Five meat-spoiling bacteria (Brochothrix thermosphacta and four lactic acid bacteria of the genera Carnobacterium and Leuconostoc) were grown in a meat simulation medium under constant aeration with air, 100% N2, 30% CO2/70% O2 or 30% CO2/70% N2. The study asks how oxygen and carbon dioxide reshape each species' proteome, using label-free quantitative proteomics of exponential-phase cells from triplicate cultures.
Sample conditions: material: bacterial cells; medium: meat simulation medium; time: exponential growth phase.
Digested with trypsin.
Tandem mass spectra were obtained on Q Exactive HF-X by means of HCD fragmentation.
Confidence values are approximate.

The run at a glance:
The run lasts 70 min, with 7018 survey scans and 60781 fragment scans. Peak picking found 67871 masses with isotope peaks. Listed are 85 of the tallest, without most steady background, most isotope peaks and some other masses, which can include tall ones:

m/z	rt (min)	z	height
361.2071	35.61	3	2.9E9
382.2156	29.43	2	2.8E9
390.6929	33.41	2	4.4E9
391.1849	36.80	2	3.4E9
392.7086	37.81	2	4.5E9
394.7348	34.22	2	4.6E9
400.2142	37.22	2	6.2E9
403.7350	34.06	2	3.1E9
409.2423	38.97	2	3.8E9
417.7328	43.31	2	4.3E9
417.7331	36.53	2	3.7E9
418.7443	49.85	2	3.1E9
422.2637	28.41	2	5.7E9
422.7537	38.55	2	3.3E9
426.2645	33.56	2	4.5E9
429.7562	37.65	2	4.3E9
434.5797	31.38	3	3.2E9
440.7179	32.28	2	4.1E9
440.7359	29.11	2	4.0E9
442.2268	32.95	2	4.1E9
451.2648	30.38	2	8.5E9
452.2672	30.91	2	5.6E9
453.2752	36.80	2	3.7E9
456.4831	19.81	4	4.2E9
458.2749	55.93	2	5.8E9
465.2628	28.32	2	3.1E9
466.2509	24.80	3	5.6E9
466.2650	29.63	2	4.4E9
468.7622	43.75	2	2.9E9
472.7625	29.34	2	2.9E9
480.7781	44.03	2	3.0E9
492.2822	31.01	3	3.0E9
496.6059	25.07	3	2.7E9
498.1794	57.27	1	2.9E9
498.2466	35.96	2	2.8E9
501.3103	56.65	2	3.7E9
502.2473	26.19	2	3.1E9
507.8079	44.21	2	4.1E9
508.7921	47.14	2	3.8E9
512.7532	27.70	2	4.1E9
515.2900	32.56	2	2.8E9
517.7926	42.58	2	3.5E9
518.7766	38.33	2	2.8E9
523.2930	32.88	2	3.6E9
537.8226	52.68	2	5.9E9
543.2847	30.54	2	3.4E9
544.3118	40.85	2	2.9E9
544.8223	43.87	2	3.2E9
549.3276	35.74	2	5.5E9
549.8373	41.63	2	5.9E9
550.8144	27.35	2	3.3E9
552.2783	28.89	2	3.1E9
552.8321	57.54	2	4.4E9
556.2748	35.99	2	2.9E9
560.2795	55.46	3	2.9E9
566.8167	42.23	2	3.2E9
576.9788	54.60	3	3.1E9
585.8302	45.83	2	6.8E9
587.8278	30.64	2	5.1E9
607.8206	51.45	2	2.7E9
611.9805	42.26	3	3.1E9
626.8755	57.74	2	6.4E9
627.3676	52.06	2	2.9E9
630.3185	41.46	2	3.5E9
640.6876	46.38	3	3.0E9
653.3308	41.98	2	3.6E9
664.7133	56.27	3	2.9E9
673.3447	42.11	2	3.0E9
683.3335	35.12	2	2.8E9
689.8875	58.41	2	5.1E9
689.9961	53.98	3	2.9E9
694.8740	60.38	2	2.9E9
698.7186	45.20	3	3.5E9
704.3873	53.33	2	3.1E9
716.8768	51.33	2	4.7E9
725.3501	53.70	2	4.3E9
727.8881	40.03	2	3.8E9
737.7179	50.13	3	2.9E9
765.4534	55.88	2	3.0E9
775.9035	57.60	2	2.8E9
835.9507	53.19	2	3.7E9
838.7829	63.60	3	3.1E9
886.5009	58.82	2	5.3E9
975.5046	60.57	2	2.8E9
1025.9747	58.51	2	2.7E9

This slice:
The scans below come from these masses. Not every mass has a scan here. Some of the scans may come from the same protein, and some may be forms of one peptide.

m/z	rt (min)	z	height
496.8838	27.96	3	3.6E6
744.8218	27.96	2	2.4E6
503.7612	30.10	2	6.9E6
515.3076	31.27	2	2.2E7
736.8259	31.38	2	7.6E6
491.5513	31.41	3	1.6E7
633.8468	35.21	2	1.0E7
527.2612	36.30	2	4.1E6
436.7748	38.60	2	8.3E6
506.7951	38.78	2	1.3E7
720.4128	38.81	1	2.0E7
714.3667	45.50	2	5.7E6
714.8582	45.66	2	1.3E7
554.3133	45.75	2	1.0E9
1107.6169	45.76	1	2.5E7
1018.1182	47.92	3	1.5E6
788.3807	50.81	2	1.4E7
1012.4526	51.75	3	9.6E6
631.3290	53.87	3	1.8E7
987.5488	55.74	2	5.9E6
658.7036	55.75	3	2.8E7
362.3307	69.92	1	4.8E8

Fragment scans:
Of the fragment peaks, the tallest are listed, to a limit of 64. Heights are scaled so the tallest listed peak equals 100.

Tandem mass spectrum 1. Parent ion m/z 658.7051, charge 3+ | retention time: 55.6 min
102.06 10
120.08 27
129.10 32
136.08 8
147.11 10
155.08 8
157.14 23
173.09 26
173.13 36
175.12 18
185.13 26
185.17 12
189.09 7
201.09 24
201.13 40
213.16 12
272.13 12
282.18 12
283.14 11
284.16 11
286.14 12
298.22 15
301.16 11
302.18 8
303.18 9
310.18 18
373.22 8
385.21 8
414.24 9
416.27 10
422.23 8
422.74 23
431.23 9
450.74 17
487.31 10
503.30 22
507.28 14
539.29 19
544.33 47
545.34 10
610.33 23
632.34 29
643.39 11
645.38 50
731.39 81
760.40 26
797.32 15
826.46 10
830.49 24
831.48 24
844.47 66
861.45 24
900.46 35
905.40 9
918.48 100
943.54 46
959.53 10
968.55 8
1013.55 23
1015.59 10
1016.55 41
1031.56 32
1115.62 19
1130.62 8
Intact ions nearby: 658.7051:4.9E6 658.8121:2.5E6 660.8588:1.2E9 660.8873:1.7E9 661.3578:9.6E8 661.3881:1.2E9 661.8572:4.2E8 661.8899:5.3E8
Fragment annotation:
y9 918.48
b8 844.47
y6 645.38
y5 544.33
b9 943.54
y9-H2O 900.46
y10 1031.56
Imm-F 120.08
y7 760.40
internal AL 185.13
y8 861.45
internal AL-CO 157.14
b8++ 422.74
y10-H2O 1013.55
y1 175.12
y9-H2O++ 450.74
y10-H2O++ 507.28
internal VL 213.16
internal VL-CO 185.17
b3 301.16
b3-H2O 283.14
internal PFSVLV 643.39
y4 487.31
y3 416.27
b8-H2O 826.46
y8++ 431.23
y2 303.18
y11 1130.62
y8-H2O++ 422.23
Possible sequences: {"DGKPFSVLVLGTDTGALQR": 0.99}

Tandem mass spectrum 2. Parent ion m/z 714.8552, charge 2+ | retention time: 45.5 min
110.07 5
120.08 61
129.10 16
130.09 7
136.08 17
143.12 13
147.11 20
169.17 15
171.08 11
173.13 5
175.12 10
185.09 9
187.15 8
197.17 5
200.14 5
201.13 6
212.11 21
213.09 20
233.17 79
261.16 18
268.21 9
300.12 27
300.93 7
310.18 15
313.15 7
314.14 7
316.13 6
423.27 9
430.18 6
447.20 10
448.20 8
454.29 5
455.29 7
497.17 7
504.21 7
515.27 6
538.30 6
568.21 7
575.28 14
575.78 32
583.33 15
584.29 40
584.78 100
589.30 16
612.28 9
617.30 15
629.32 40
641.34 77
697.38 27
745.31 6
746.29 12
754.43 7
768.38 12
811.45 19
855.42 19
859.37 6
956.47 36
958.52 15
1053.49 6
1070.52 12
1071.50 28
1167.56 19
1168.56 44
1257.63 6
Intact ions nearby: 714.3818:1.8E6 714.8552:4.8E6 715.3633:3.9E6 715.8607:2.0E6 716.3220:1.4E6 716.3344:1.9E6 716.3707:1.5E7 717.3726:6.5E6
Fragment annotation:
y10++ 584.78
a2 233.17
Imm-F 120.08
y10 1168.56
y8 956.47
y10-H2O++ 575.78
y9 1071.50
y1 147.11
internal PN[Deamidated] 213.09
y7 855.42
b2 261.16
Imm-Y 136.08
y1-H2O 129.10
y2 310.18
y6 768.38
y3 423.27
internal PN[Deamidated]-CO 185.09
internal PN[Deamidated]T 314.14
y1-NH3 130.09
y4 538.30
y9-H2O 1053.49
Possible sequences: {"FLPN[Deamidated]TSTEDIYK": 0.98}

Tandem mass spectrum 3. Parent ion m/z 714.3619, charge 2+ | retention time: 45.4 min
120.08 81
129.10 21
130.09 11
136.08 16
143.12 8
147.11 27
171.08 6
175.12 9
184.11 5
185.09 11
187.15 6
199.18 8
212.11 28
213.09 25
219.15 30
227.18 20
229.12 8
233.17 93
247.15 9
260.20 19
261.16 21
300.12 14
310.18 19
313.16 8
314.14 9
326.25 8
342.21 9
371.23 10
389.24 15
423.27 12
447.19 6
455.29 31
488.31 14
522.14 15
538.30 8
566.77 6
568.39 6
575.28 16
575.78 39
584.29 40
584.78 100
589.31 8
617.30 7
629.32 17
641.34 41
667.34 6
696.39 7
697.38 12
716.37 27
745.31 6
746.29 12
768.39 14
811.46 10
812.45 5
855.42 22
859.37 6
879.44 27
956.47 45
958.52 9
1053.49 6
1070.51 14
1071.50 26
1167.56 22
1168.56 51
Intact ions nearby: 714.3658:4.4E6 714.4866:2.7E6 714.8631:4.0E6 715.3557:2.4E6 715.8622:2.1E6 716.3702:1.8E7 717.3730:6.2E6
Against scan 2, this peptide measures about 0.99 Da lighter. Recurring here: that scan's b2, y1, y2, y3, y4, y6, y7 and y8. Moved by the same mass, divided by the ion's charge: scan 2's y9 to 1070.51, y10 to 1167.56, y10++ to 584.29.
Fragment annotation:
a2 233.17
Imm-F 120.08
y8 956.47
y10++ 584.29
y10-NH3++ 575.78
internal PN 212.11
y1 147.11
y7 855.42
y10 1167.56
b2 261.16
y1-H2O 129.10
y2 310.18
y10-H2O++ 575.28
Imm-Y 136.08
y6 768.39
y9 1070.51
y3 423.27
y1-NH3 130.09
internal DI 229.12
y4 538.30
internal PNT 313.16
y9-NH3 1053.49
y5 667.34
internal PN-CO 184.11
Possible sequences: {"FLPNTSTEDIYK": 0.90}

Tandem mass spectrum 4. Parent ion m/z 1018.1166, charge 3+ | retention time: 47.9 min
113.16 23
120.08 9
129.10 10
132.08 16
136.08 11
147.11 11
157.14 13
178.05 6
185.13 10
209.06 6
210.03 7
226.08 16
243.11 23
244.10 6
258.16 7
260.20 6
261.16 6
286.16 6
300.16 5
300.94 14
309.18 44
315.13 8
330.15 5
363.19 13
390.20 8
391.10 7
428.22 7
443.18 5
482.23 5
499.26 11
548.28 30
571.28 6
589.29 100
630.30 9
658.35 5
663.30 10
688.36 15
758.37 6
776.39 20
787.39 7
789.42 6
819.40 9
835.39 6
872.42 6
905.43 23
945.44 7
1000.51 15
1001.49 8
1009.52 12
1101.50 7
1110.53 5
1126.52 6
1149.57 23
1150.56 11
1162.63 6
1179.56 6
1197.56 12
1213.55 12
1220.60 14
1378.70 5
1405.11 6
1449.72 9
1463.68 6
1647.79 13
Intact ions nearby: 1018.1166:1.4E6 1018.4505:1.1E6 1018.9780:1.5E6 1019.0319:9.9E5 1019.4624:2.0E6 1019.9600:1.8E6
Fragment annotation:
y5 589.29
b2 243.11
b2-NH3 226.08
y6 688.36
y3 363.19
y10 1197.56
y1 147.11
Imm-Y 136.08
y1-H2O 129.10
y7 819.40
b10 1101.50
y10-H2O 1179.56
y25++ 1405.11
y5-H2O 571.28
y9 1110.53
b3 330.15
internal PESE 443.18
Possible sequences: {"NQSSDYLHGVGDM[Oxidation]YDGVSYQMVPESEK selected as M+1": 0.45, "NQSSDYLHGVGDMYDGVSYQM[Oxidation]VPESEK selected as M+1": 0.40}
The site of the modification is ambiguous.

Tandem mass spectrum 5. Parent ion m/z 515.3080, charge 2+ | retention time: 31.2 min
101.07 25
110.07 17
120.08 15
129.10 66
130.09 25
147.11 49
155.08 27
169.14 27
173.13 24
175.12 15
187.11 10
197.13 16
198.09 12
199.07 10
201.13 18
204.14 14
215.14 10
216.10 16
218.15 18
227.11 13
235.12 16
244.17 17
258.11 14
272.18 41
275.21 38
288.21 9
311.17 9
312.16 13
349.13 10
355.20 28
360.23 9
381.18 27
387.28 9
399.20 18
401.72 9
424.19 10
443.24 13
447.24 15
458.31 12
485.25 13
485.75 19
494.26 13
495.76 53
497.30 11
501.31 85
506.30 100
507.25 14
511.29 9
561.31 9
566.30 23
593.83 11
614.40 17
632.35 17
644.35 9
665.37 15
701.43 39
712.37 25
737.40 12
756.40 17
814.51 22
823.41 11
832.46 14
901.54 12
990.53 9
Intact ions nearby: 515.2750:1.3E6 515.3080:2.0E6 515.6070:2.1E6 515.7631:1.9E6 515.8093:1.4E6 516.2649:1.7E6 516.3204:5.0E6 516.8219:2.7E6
Fragment annotation:
prec-H2O++ 506.30
y4 501.31
y1-H2O 129.10
y1 147.11
y6 701.43
y2 275.21
internal PEK 355.20
y1-NH3 130.09
a1 101.07
y7 814.51
b2 216.10
b3-NH3 312.16
y8 901.54
b7-H2O 737.40
b2-H2O 198.09
b2-NH3 199.07
b5-H2O 511.29
b3-H2O 311.17
Possible sequences: {"QSLSLPEKK": 0.99}

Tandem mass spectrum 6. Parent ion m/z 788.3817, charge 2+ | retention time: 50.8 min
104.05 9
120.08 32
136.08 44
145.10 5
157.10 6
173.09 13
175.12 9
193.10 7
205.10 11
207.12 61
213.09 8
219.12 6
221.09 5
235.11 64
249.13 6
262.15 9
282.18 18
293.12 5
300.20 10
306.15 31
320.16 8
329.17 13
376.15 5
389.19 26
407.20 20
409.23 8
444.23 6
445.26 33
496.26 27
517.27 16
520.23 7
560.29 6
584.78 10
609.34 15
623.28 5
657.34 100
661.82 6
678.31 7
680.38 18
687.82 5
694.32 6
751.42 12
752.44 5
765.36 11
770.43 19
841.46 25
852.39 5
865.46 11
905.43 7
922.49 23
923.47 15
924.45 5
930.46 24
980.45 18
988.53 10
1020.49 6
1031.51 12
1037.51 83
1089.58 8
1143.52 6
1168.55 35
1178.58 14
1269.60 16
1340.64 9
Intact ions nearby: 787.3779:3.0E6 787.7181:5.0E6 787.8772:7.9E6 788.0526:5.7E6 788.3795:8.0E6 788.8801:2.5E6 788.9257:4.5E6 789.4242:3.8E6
Fragment annotation:
y10 1037.51
b2 235.11
a2 207.12
y11 1168.55
Imm-F 120.08
b3 306.15
y4 496.26
b4-H2O 389.19
y9 922.49
b4 407.20
y6 680.38
y12 1269.60
y5 609.34
internal AT 173.09
y7 751.42
y8 865.46
y11++ 584.78
y1 175.12
y13 1340.64
Imm-M 104.05
y2 262.15
y3 409.23
internal FAT 320.16
b5-H2O 520.23
y10-NH3 1020.49
internal FA 219.12
y13-H2O++ 661.82
internal AT-CO 145.10
Possible sequences: {"SFATMN[Deamidated]GNAALSFSR selected as M+1": 0.85, "something unlisted": 0.15}

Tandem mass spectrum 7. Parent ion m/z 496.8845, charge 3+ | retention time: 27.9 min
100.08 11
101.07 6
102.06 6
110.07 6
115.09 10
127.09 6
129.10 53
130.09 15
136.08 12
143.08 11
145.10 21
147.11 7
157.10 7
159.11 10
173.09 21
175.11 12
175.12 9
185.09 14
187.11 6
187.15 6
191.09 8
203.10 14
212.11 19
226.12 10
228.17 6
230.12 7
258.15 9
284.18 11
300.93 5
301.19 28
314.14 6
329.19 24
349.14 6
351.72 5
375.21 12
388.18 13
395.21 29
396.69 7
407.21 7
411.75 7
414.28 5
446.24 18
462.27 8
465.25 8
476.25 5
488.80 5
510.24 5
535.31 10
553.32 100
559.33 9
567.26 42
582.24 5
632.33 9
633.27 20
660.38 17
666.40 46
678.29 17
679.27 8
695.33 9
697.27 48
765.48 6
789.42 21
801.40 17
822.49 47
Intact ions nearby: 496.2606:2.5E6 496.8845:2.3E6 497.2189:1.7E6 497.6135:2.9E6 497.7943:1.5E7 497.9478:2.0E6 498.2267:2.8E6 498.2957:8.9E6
Fragment annotation:
b5 697.27
y5 567.26
y3 395.21
b5-CH4SO 633.27
y6-NH3 678.29
y7-NH3++ 388.18
Imm-Y 136.08
y1 175.12
y6 695.33
y7++ 396.69
Imm-Q 101.07
b5++ 349.14
y4 510.24
b4 582.24
Possible sequences: {"M[Oxidation]RYDDPQGDYGR": 0.99}
Apparently also in the isolation window: ATGVIPTAHK [z=2] - y1 147.11, b2 173.09, b3 230.12, y2 284.18, b4 329.19, y5 553.32, y6 666.40, y8 822.49

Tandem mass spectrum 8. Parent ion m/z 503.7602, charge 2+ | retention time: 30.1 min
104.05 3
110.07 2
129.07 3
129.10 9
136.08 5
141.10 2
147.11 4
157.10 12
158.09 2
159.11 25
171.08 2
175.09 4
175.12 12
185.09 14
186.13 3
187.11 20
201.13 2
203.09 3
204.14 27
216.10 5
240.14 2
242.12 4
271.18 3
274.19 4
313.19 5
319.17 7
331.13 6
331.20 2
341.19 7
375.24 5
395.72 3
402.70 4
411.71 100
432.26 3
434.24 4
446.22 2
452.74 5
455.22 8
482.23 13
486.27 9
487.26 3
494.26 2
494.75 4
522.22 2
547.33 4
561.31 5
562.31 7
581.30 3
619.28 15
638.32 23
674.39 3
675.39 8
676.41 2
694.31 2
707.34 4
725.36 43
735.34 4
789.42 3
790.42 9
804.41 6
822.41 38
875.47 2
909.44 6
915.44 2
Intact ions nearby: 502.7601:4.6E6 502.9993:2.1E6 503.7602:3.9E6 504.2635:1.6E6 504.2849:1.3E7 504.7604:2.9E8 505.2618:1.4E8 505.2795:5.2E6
Fragment annotation:
y1 175.12
y6 675.39
y4 434.24
prec-H2O++ 494.75
a2 175.09
y5 547.33
b2 203.09
Imm-M 104.05
y8 875.47
y1-NH3 158.09
Possible sequences: {"MAEQITSAR": 0.80, "something unlisted": 0.20}

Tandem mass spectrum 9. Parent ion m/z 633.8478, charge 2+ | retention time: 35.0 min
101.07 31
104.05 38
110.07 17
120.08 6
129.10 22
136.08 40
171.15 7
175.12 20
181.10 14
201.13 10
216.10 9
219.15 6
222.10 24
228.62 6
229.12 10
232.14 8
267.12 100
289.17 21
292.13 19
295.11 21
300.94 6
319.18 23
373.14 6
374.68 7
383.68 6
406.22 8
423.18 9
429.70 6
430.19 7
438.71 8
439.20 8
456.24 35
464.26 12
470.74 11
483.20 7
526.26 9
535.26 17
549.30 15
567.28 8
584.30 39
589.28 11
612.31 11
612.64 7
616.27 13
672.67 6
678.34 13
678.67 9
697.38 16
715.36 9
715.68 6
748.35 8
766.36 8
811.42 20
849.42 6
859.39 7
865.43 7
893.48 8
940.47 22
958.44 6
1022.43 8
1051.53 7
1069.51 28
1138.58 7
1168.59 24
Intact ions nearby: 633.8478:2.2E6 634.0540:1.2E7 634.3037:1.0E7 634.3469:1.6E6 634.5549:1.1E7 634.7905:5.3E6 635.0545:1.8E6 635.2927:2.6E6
Fragment annotation:
y8 893.48
y11 1138.58
y10 1051.53
Imm-F 120.08
Possible sequences: {"KSASPSTLFNSK": 0.90}

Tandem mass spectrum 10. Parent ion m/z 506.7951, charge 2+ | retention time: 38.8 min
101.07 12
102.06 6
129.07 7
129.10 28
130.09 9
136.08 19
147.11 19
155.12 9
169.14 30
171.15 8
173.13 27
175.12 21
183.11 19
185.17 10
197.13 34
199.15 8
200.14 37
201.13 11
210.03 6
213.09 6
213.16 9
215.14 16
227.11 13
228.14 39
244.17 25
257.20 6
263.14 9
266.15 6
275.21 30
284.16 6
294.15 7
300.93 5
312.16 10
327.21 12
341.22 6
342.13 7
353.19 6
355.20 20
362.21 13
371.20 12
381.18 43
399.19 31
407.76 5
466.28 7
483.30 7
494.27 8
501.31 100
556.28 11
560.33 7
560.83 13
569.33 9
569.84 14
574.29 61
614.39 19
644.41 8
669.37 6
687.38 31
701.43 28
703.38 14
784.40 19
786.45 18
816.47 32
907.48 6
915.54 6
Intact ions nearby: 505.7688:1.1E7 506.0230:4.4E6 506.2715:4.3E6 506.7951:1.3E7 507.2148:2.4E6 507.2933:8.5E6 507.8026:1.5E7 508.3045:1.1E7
Against scan 5, this peptide measures about 17.03 Da lighter. Shared peaks include that scan's y1, y2, y4 and y6.
Fragment annotation:
y4 501.31
b4-H2O 381.18
b4 399.19
y2 275.21
y1-H2O 129.10
y6 701.43
internal PEK 355.20
y1 147.11
y5 614.39
a4 371.20
Imm-Q 101.07
b3 312.16
y1-NH3 130.09
b5-H2O 494.27
b3-H2O 294.15
y4-H2O 483.30
a3 284.16
Imm-E 102.06
y2-H2O 257.20
y7++ 407.76
Possible sequences: {"[Gln->pyro-Glu]-QSLSLPEKK": 0.99}

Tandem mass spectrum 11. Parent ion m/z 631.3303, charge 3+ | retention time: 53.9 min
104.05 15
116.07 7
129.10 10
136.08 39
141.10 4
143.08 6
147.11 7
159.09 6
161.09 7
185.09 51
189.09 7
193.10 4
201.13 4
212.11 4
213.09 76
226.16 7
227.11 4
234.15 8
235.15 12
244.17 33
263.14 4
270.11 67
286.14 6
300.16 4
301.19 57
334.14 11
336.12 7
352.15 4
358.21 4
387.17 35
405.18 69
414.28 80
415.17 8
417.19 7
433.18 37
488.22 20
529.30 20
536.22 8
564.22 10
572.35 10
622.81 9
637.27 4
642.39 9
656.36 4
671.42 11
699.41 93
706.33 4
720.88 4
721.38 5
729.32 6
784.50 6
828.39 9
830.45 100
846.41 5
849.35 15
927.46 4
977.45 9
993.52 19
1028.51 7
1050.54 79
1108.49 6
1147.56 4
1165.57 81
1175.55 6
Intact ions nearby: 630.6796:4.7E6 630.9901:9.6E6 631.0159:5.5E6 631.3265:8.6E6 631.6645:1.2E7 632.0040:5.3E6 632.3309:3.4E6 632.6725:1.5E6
Fragment annotation:
y2 244.17
Imm-M 104.05
y6 671.42
y1-H2O 129.10
y5 572.35
b8-H2O 828.39
b9 977.45
y1 147.11
y2-H2O 226.16
b10 1108.49
y7 784.50
b8 846.41
y3 358.21
Possible sequences: {"DRTGLTDSMMIVTINPK": 0.90}
Apparently also in the isolation window: STYVEGLLTVVHDQDSK [z=3] - b2 189.09, y2 234.15, b3 352.15, y6 729.32, y8 927.46, y9 1028.51

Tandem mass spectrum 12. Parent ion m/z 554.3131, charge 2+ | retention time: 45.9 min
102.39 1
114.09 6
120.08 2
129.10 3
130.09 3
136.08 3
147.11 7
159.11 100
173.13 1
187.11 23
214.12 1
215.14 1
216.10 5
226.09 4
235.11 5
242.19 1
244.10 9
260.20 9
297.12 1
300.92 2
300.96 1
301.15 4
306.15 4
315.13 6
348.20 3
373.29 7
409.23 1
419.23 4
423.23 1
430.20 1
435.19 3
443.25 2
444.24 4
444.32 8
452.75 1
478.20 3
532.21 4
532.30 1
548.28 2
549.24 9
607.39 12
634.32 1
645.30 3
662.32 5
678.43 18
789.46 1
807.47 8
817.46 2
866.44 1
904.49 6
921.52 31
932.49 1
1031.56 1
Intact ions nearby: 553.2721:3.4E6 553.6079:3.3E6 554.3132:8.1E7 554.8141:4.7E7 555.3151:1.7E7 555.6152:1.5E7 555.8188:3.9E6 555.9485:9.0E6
Fragment annotation:
a2 159.11
y8 921.52
b2 187.11
y6 678.43
y5 607.39
internal NE 244.10
y2 260.20
y7 807.47
y4 444.32
y3 373.29
y1 147.11
internal NEA 315.13
y8-NH3 904.49
internal NE-CO 216.10
internal AY 235.11
b3 301.15
internal NE-H2O 226.09
internal AYA 306.15
internal AYAI 419.23
Imm-Y 136.08
y1-H2O 129.10
internal EAYA 435.19
y1-NH3 130.09
internal NEAY 478.20
internal YAI 348.20
internal VN 214.12
y7-H2O 789.46
b4 430.20
internal NEA-H2O 297.12
y8-NH3++ 452.75
y2-H2O 242.19
Possible sequences: {"SVNEAYAILK": 0.99}

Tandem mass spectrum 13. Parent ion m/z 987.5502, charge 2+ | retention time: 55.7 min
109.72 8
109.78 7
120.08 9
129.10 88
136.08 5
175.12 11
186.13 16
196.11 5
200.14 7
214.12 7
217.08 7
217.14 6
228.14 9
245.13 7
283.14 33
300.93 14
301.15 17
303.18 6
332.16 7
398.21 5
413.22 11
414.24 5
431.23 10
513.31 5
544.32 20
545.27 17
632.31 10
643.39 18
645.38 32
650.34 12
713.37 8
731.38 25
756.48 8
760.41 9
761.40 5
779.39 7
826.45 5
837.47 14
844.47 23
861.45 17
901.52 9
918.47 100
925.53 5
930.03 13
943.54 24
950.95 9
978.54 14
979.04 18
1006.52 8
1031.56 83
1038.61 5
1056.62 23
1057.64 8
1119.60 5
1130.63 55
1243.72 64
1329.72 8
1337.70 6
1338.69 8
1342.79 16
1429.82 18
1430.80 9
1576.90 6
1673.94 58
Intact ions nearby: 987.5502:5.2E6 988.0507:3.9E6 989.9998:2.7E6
Same neutral mass as scan 1, at another charge and at about the same time. Recurring here: scan 1's y2, y5, y6, y7, y8, y9, y10 and y11.
Fragment annotation:
y9 918.47
y10 1031.56
y12 1243.72
y16 1673.94
y11 1130.63
b3-H2O 283.14
y6 645.38
b7 731.38
b9 943.54
b8 844.47
b10 1056.62
y5 544.32
internal PFSVLV 643.39
prec-NH3++ 979.04
y14 1429.82
b3 301.15
y8 861.45
b5 545.27
y13 1342.79
internal GK 186.13
y16++ 837.47
prec-H2O++ 978.54
y18++ 930.03
y1 175.12
internal PFSV 431.23
b6 632.31
Imm-F 120.08
y7 760.41
y17++ 901.52
b13 1329.72
b7-H2O 713.37
internal PFS 332.16
internal PF 245.13
internal TD 217.08
y2 303.18
internal PF-CO 217.14
y15 1576.90
b9-H2O 925.53
b4 398.21
b10-H2O 1038.61
b8-H2O 826.45
Possible sequences: {"DGKPFSVLVLGTDTGALQR": 0.99}

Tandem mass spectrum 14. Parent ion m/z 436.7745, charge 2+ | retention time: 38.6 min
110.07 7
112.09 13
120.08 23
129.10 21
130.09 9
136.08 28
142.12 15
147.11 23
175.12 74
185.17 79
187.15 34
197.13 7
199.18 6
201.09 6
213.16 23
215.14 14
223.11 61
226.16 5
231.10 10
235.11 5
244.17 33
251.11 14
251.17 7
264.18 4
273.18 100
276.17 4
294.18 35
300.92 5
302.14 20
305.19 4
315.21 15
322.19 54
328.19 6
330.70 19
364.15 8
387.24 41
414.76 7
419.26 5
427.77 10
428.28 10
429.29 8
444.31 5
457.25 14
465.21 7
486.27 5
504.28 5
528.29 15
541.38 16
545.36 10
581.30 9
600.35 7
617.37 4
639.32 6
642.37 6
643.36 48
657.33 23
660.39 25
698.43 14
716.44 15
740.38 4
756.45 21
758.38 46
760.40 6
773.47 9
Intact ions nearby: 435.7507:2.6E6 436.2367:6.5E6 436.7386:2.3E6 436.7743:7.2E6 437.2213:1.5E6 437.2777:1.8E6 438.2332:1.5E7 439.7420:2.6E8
Fragment annotation:
y4++ 273.18
a2 185.17
y1 175.12
y5-NH3 643.36
y6++ 387.24
internal TI-CO 187.15
y5 660.39
b2 213.16
y6-NH3 756.45
y5++ 330.70
internal TI 215.14
b6 698.43
Imm-R-NH3 112.09
y4 545.36
prec-H2O++ 427.77
y6 773.47
internal TI-H2O 197.13
y5-H2O 642.37
b3 328.19
y3 444.31
internal DTIR 486.27
y4-H2O++ 264.18
Possible sequences: {"VLDTIRR": 0.95}

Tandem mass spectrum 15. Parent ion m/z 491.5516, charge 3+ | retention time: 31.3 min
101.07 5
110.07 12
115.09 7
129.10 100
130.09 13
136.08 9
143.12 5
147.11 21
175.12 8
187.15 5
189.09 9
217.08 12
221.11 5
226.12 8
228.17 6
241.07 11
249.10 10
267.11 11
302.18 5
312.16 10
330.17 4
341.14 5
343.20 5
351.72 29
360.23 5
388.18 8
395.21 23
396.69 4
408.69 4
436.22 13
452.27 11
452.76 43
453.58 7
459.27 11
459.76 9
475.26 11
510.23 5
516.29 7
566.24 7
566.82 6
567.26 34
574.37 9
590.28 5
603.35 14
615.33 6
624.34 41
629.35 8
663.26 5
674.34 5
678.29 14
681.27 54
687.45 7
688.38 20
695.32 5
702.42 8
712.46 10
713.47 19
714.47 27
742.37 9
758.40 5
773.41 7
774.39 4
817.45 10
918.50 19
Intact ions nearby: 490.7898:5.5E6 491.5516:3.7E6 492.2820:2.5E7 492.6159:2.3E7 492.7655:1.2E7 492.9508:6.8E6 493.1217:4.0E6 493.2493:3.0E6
Against scan 7, this peptide measures about 16.00 Da lighter. Shared peaks include scan 7's y1, y3, y4, y5, y6 and y7++. Shifted by that mass, divided by the ion's charge: scan 7's b4 to 566.24, b5 to 681.27, b5++ to 341.14.
Fragment annotation:
b5 681.27
y5 567.26
y3 395.21
y6-NH3 678.29
Imm-Y 136.08
y1 175.12
y7-NH3++ 388.18
b4 566.24
b5-H2O 663.26
Imm-Q 101.07
y6 695.32
b5++ 341.14
y4 510.23
y7++ 396.69
Possible sequences: {"MRYDDPQGDYGR": 0.99}
Apparently also in the isolation window: VKDTITDVKDNVK [z=3] - y1 147.11, b2 228.17, b3 343.20, y3 360.23, y4 475.26, y5 603.35, y6 702.42, b7 773.41, y7 817.45, y8 918.50

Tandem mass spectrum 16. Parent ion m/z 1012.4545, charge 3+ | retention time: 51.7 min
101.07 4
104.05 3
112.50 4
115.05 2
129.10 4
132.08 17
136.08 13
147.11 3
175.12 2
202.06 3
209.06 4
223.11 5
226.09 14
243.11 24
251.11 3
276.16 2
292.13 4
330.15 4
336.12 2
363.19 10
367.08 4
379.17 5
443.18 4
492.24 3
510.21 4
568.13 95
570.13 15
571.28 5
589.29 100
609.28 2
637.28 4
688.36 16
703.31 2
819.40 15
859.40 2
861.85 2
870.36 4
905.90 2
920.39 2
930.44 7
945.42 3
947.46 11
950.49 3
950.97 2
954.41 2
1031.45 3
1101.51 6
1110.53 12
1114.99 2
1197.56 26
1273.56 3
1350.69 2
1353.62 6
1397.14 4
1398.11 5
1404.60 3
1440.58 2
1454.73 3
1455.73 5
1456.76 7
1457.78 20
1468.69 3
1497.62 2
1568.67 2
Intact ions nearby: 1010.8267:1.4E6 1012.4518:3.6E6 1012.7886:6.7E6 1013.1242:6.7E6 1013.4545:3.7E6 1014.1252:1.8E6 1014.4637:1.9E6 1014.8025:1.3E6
Fragment annotation:
y5 589.29
y10 1197.56
b2 243.11
y6 688.36
y7 819.40
b2-NH3 226.09
Imm-Y 136.08
y9 1110.53
y8 947.46
y3 363.19
y8-NH3 930.44
b10 1101.51
internal SYQ 379.17
y5-H2O 571.28
internal SY-CO 223.11
internal YQ 292.13
y1-H2O 129.10
internal PESE 443.18
b3 330.15
b16++ 870.36
b12++ 637.28
Imm-Q 101.07
internal SYQM 510.21
y13 1468.69
b8 945.42
internal SY 251.11
b12 1273.56
y1 147.11
y4 492.24
Imm-M 104.05
b13 1404.60
b16-NH3++ 861.85
internal YDG 336.12
b18-H2O++ 954.41
y2 276.16
Possible sequences: {"NQSSDYLHGVGDMYDGVSYQMVPESEK": 0.99}

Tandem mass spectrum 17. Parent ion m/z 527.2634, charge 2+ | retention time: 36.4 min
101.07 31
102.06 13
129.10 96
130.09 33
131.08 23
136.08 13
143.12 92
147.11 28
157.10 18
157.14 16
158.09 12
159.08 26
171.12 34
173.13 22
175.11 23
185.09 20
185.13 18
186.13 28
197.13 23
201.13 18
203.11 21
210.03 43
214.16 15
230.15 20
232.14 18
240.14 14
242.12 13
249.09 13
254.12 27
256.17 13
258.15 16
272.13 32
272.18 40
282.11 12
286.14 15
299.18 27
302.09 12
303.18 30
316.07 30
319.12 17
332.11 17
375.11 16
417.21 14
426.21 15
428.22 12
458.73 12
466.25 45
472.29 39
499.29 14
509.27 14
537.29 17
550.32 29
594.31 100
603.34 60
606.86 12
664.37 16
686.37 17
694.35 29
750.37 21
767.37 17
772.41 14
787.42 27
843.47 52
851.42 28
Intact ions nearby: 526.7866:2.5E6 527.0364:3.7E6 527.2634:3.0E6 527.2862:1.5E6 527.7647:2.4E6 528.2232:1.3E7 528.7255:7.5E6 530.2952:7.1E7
Fragment annotation:
y5 603.34
y2 272.18
y4 472.29
y7 851.42
y7-CH4SO 787.42
a2 175.11
b2 203.11
y6 750.37
b2-H2O 185.09
y6-CH4SO 686.37
b3-H2O 286.14
y7++ 426.21
y7-H2O++ 417.21
y1-NH3 158.09
Possible sequences: {"TTTM[Oxidation]MSIPR": 0.99}

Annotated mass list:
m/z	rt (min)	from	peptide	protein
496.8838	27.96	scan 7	M[Oxidation]RYDDPQGDYGR	Cell envelope-associated transcriptional attenuator LytR-CpsA-Psr, subfamily F2 (As in PMID19099556) (A0ABM9V2Y3)
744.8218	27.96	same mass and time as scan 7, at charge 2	M[Oxidation]RYDDPQGDYGR	Cell envelope-associated transcriptional attenuator LytR-CpsA-Psr, subfamily F2 (As in PMID19099556) (A0ABM9V2Y3)
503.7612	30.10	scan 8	MAEQITSAR (uncertain)	rplV, if the peptide is right
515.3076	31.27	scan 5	QSLSLPEKK	Cell envelope-associated transcriptional attenuator LytR-CpsA-Psr, subfamily F2 (As in PMID19099556) (A0ABM9V2Y3)
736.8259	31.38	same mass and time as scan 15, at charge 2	MRYDDPQGDYGR	Cell envelope-associated transcriptional attenuator LytR-CpsA-Psr, subfamily F2 (As in PMID19099556) (A0ABM9V2Y3)
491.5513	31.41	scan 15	MRYDDPQGDYGR	Cell envelope-associated transcriptional attenuator LytR-CpsA-Psr, subfamily F2 (As in PMID19099556) (A0ABM9V2Y3)
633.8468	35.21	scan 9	KSASPSTLFNSK	Cell envelope-associated transcriptional attenuator LytR-CpsA-Psr, subfamily F2 (As in PMID19099556) (A0ABM9V2Y3)
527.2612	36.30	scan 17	TTTM[Oxidation]MSIPR	Cell envelope-associated transcriptional attenuator LytR-CpsA-Psr, subfamily F2 (As in PMID19099556) (A0ABM9V2Y3)
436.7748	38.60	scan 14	VLDTIRR	rplV
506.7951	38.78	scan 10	[Gln->pyro-Glu]-QSLSLPEKK	Cell envelope-associated transcriptional attenuator LytR-CpsA-Psr, subfamily F2 (As in PMID19099556) (A0ABM9V2Y3)
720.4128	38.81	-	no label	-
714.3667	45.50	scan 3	FLPNTSTEDIYK	rplV
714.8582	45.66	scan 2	FLPN[Deamidated]TSTEDIYK	rplV
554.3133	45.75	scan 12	SVNEAYAILK	rplV
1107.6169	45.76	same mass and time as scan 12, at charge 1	SVNEAYAILK	rplV
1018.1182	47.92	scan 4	NQSSDYLHGVGDM[Oxidation]YDGVSYQMVPESEK selected as M+1 (site uncertain)	a variant or close relative of Cell envelope-associated transcriptional attenuator LytR-CpsA-Psr, subfamily F2 (As in PMID19099556) (A0ABM9V2Y3)
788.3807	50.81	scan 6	SFATMN[Deamidated]GNAALSFSR selected as M+1	Cell envelope-associated transcriptional attenuator LytR-CpsA-Psr, subfamily F2 (As in PMID19099556) (A0ABM9V2Y3)
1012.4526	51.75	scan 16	NQSSDYLHGVGDMYDGVSYQMVPESEK	a variant or close relative of Cell envelope-associated transcriptional attenuator LytR-CpsA-Psr, subfamily F2 (As in PMID19099556) (A0ABM9V2Y3)
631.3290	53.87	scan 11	DRTGLTDSMMIVTINPK	Cell envelope-associated transcriptional attenuator LytR-CpsA-Psr, subfamily F2 (As in PMID19099556) (A0ABM9V2Y3)
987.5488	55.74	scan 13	DGKPFSVLVLGTDTGALQR	Cell envelope-associated transcriptional attenuator LytR-CpsA-Psr, subfamily F2 (As in PMID19099556) (A0ABM9V2Y3)
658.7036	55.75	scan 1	DGKPFSVLVLGTDTGALQR	Cell envelope-associated transcriptional attenuator LytR-CpsA-Psr, subfamily F2 (As in PMID19099556) (A0ABM9V2Y3)
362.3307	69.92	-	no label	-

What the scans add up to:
- Scans 1, 4, 5, 6, 7, 9, 10, 11, 13, 15, 16 and 17: 8 peptides of Cell envelope-associated transcriptional attenuator LytR-CpsA-Psr, subfamily F2 (As in PMID19099556) (C122C_0761, A0ABM9V2Y3) or of its close relatives.
- Scans 2, 3, 12 and 14: 3 peptides of Large ribosomal subunit protein uL22 (rplV, A0AB35G097). These scans cover residues 25-31 and 33-54 of its 118 residues. Scan 8 may belong here too.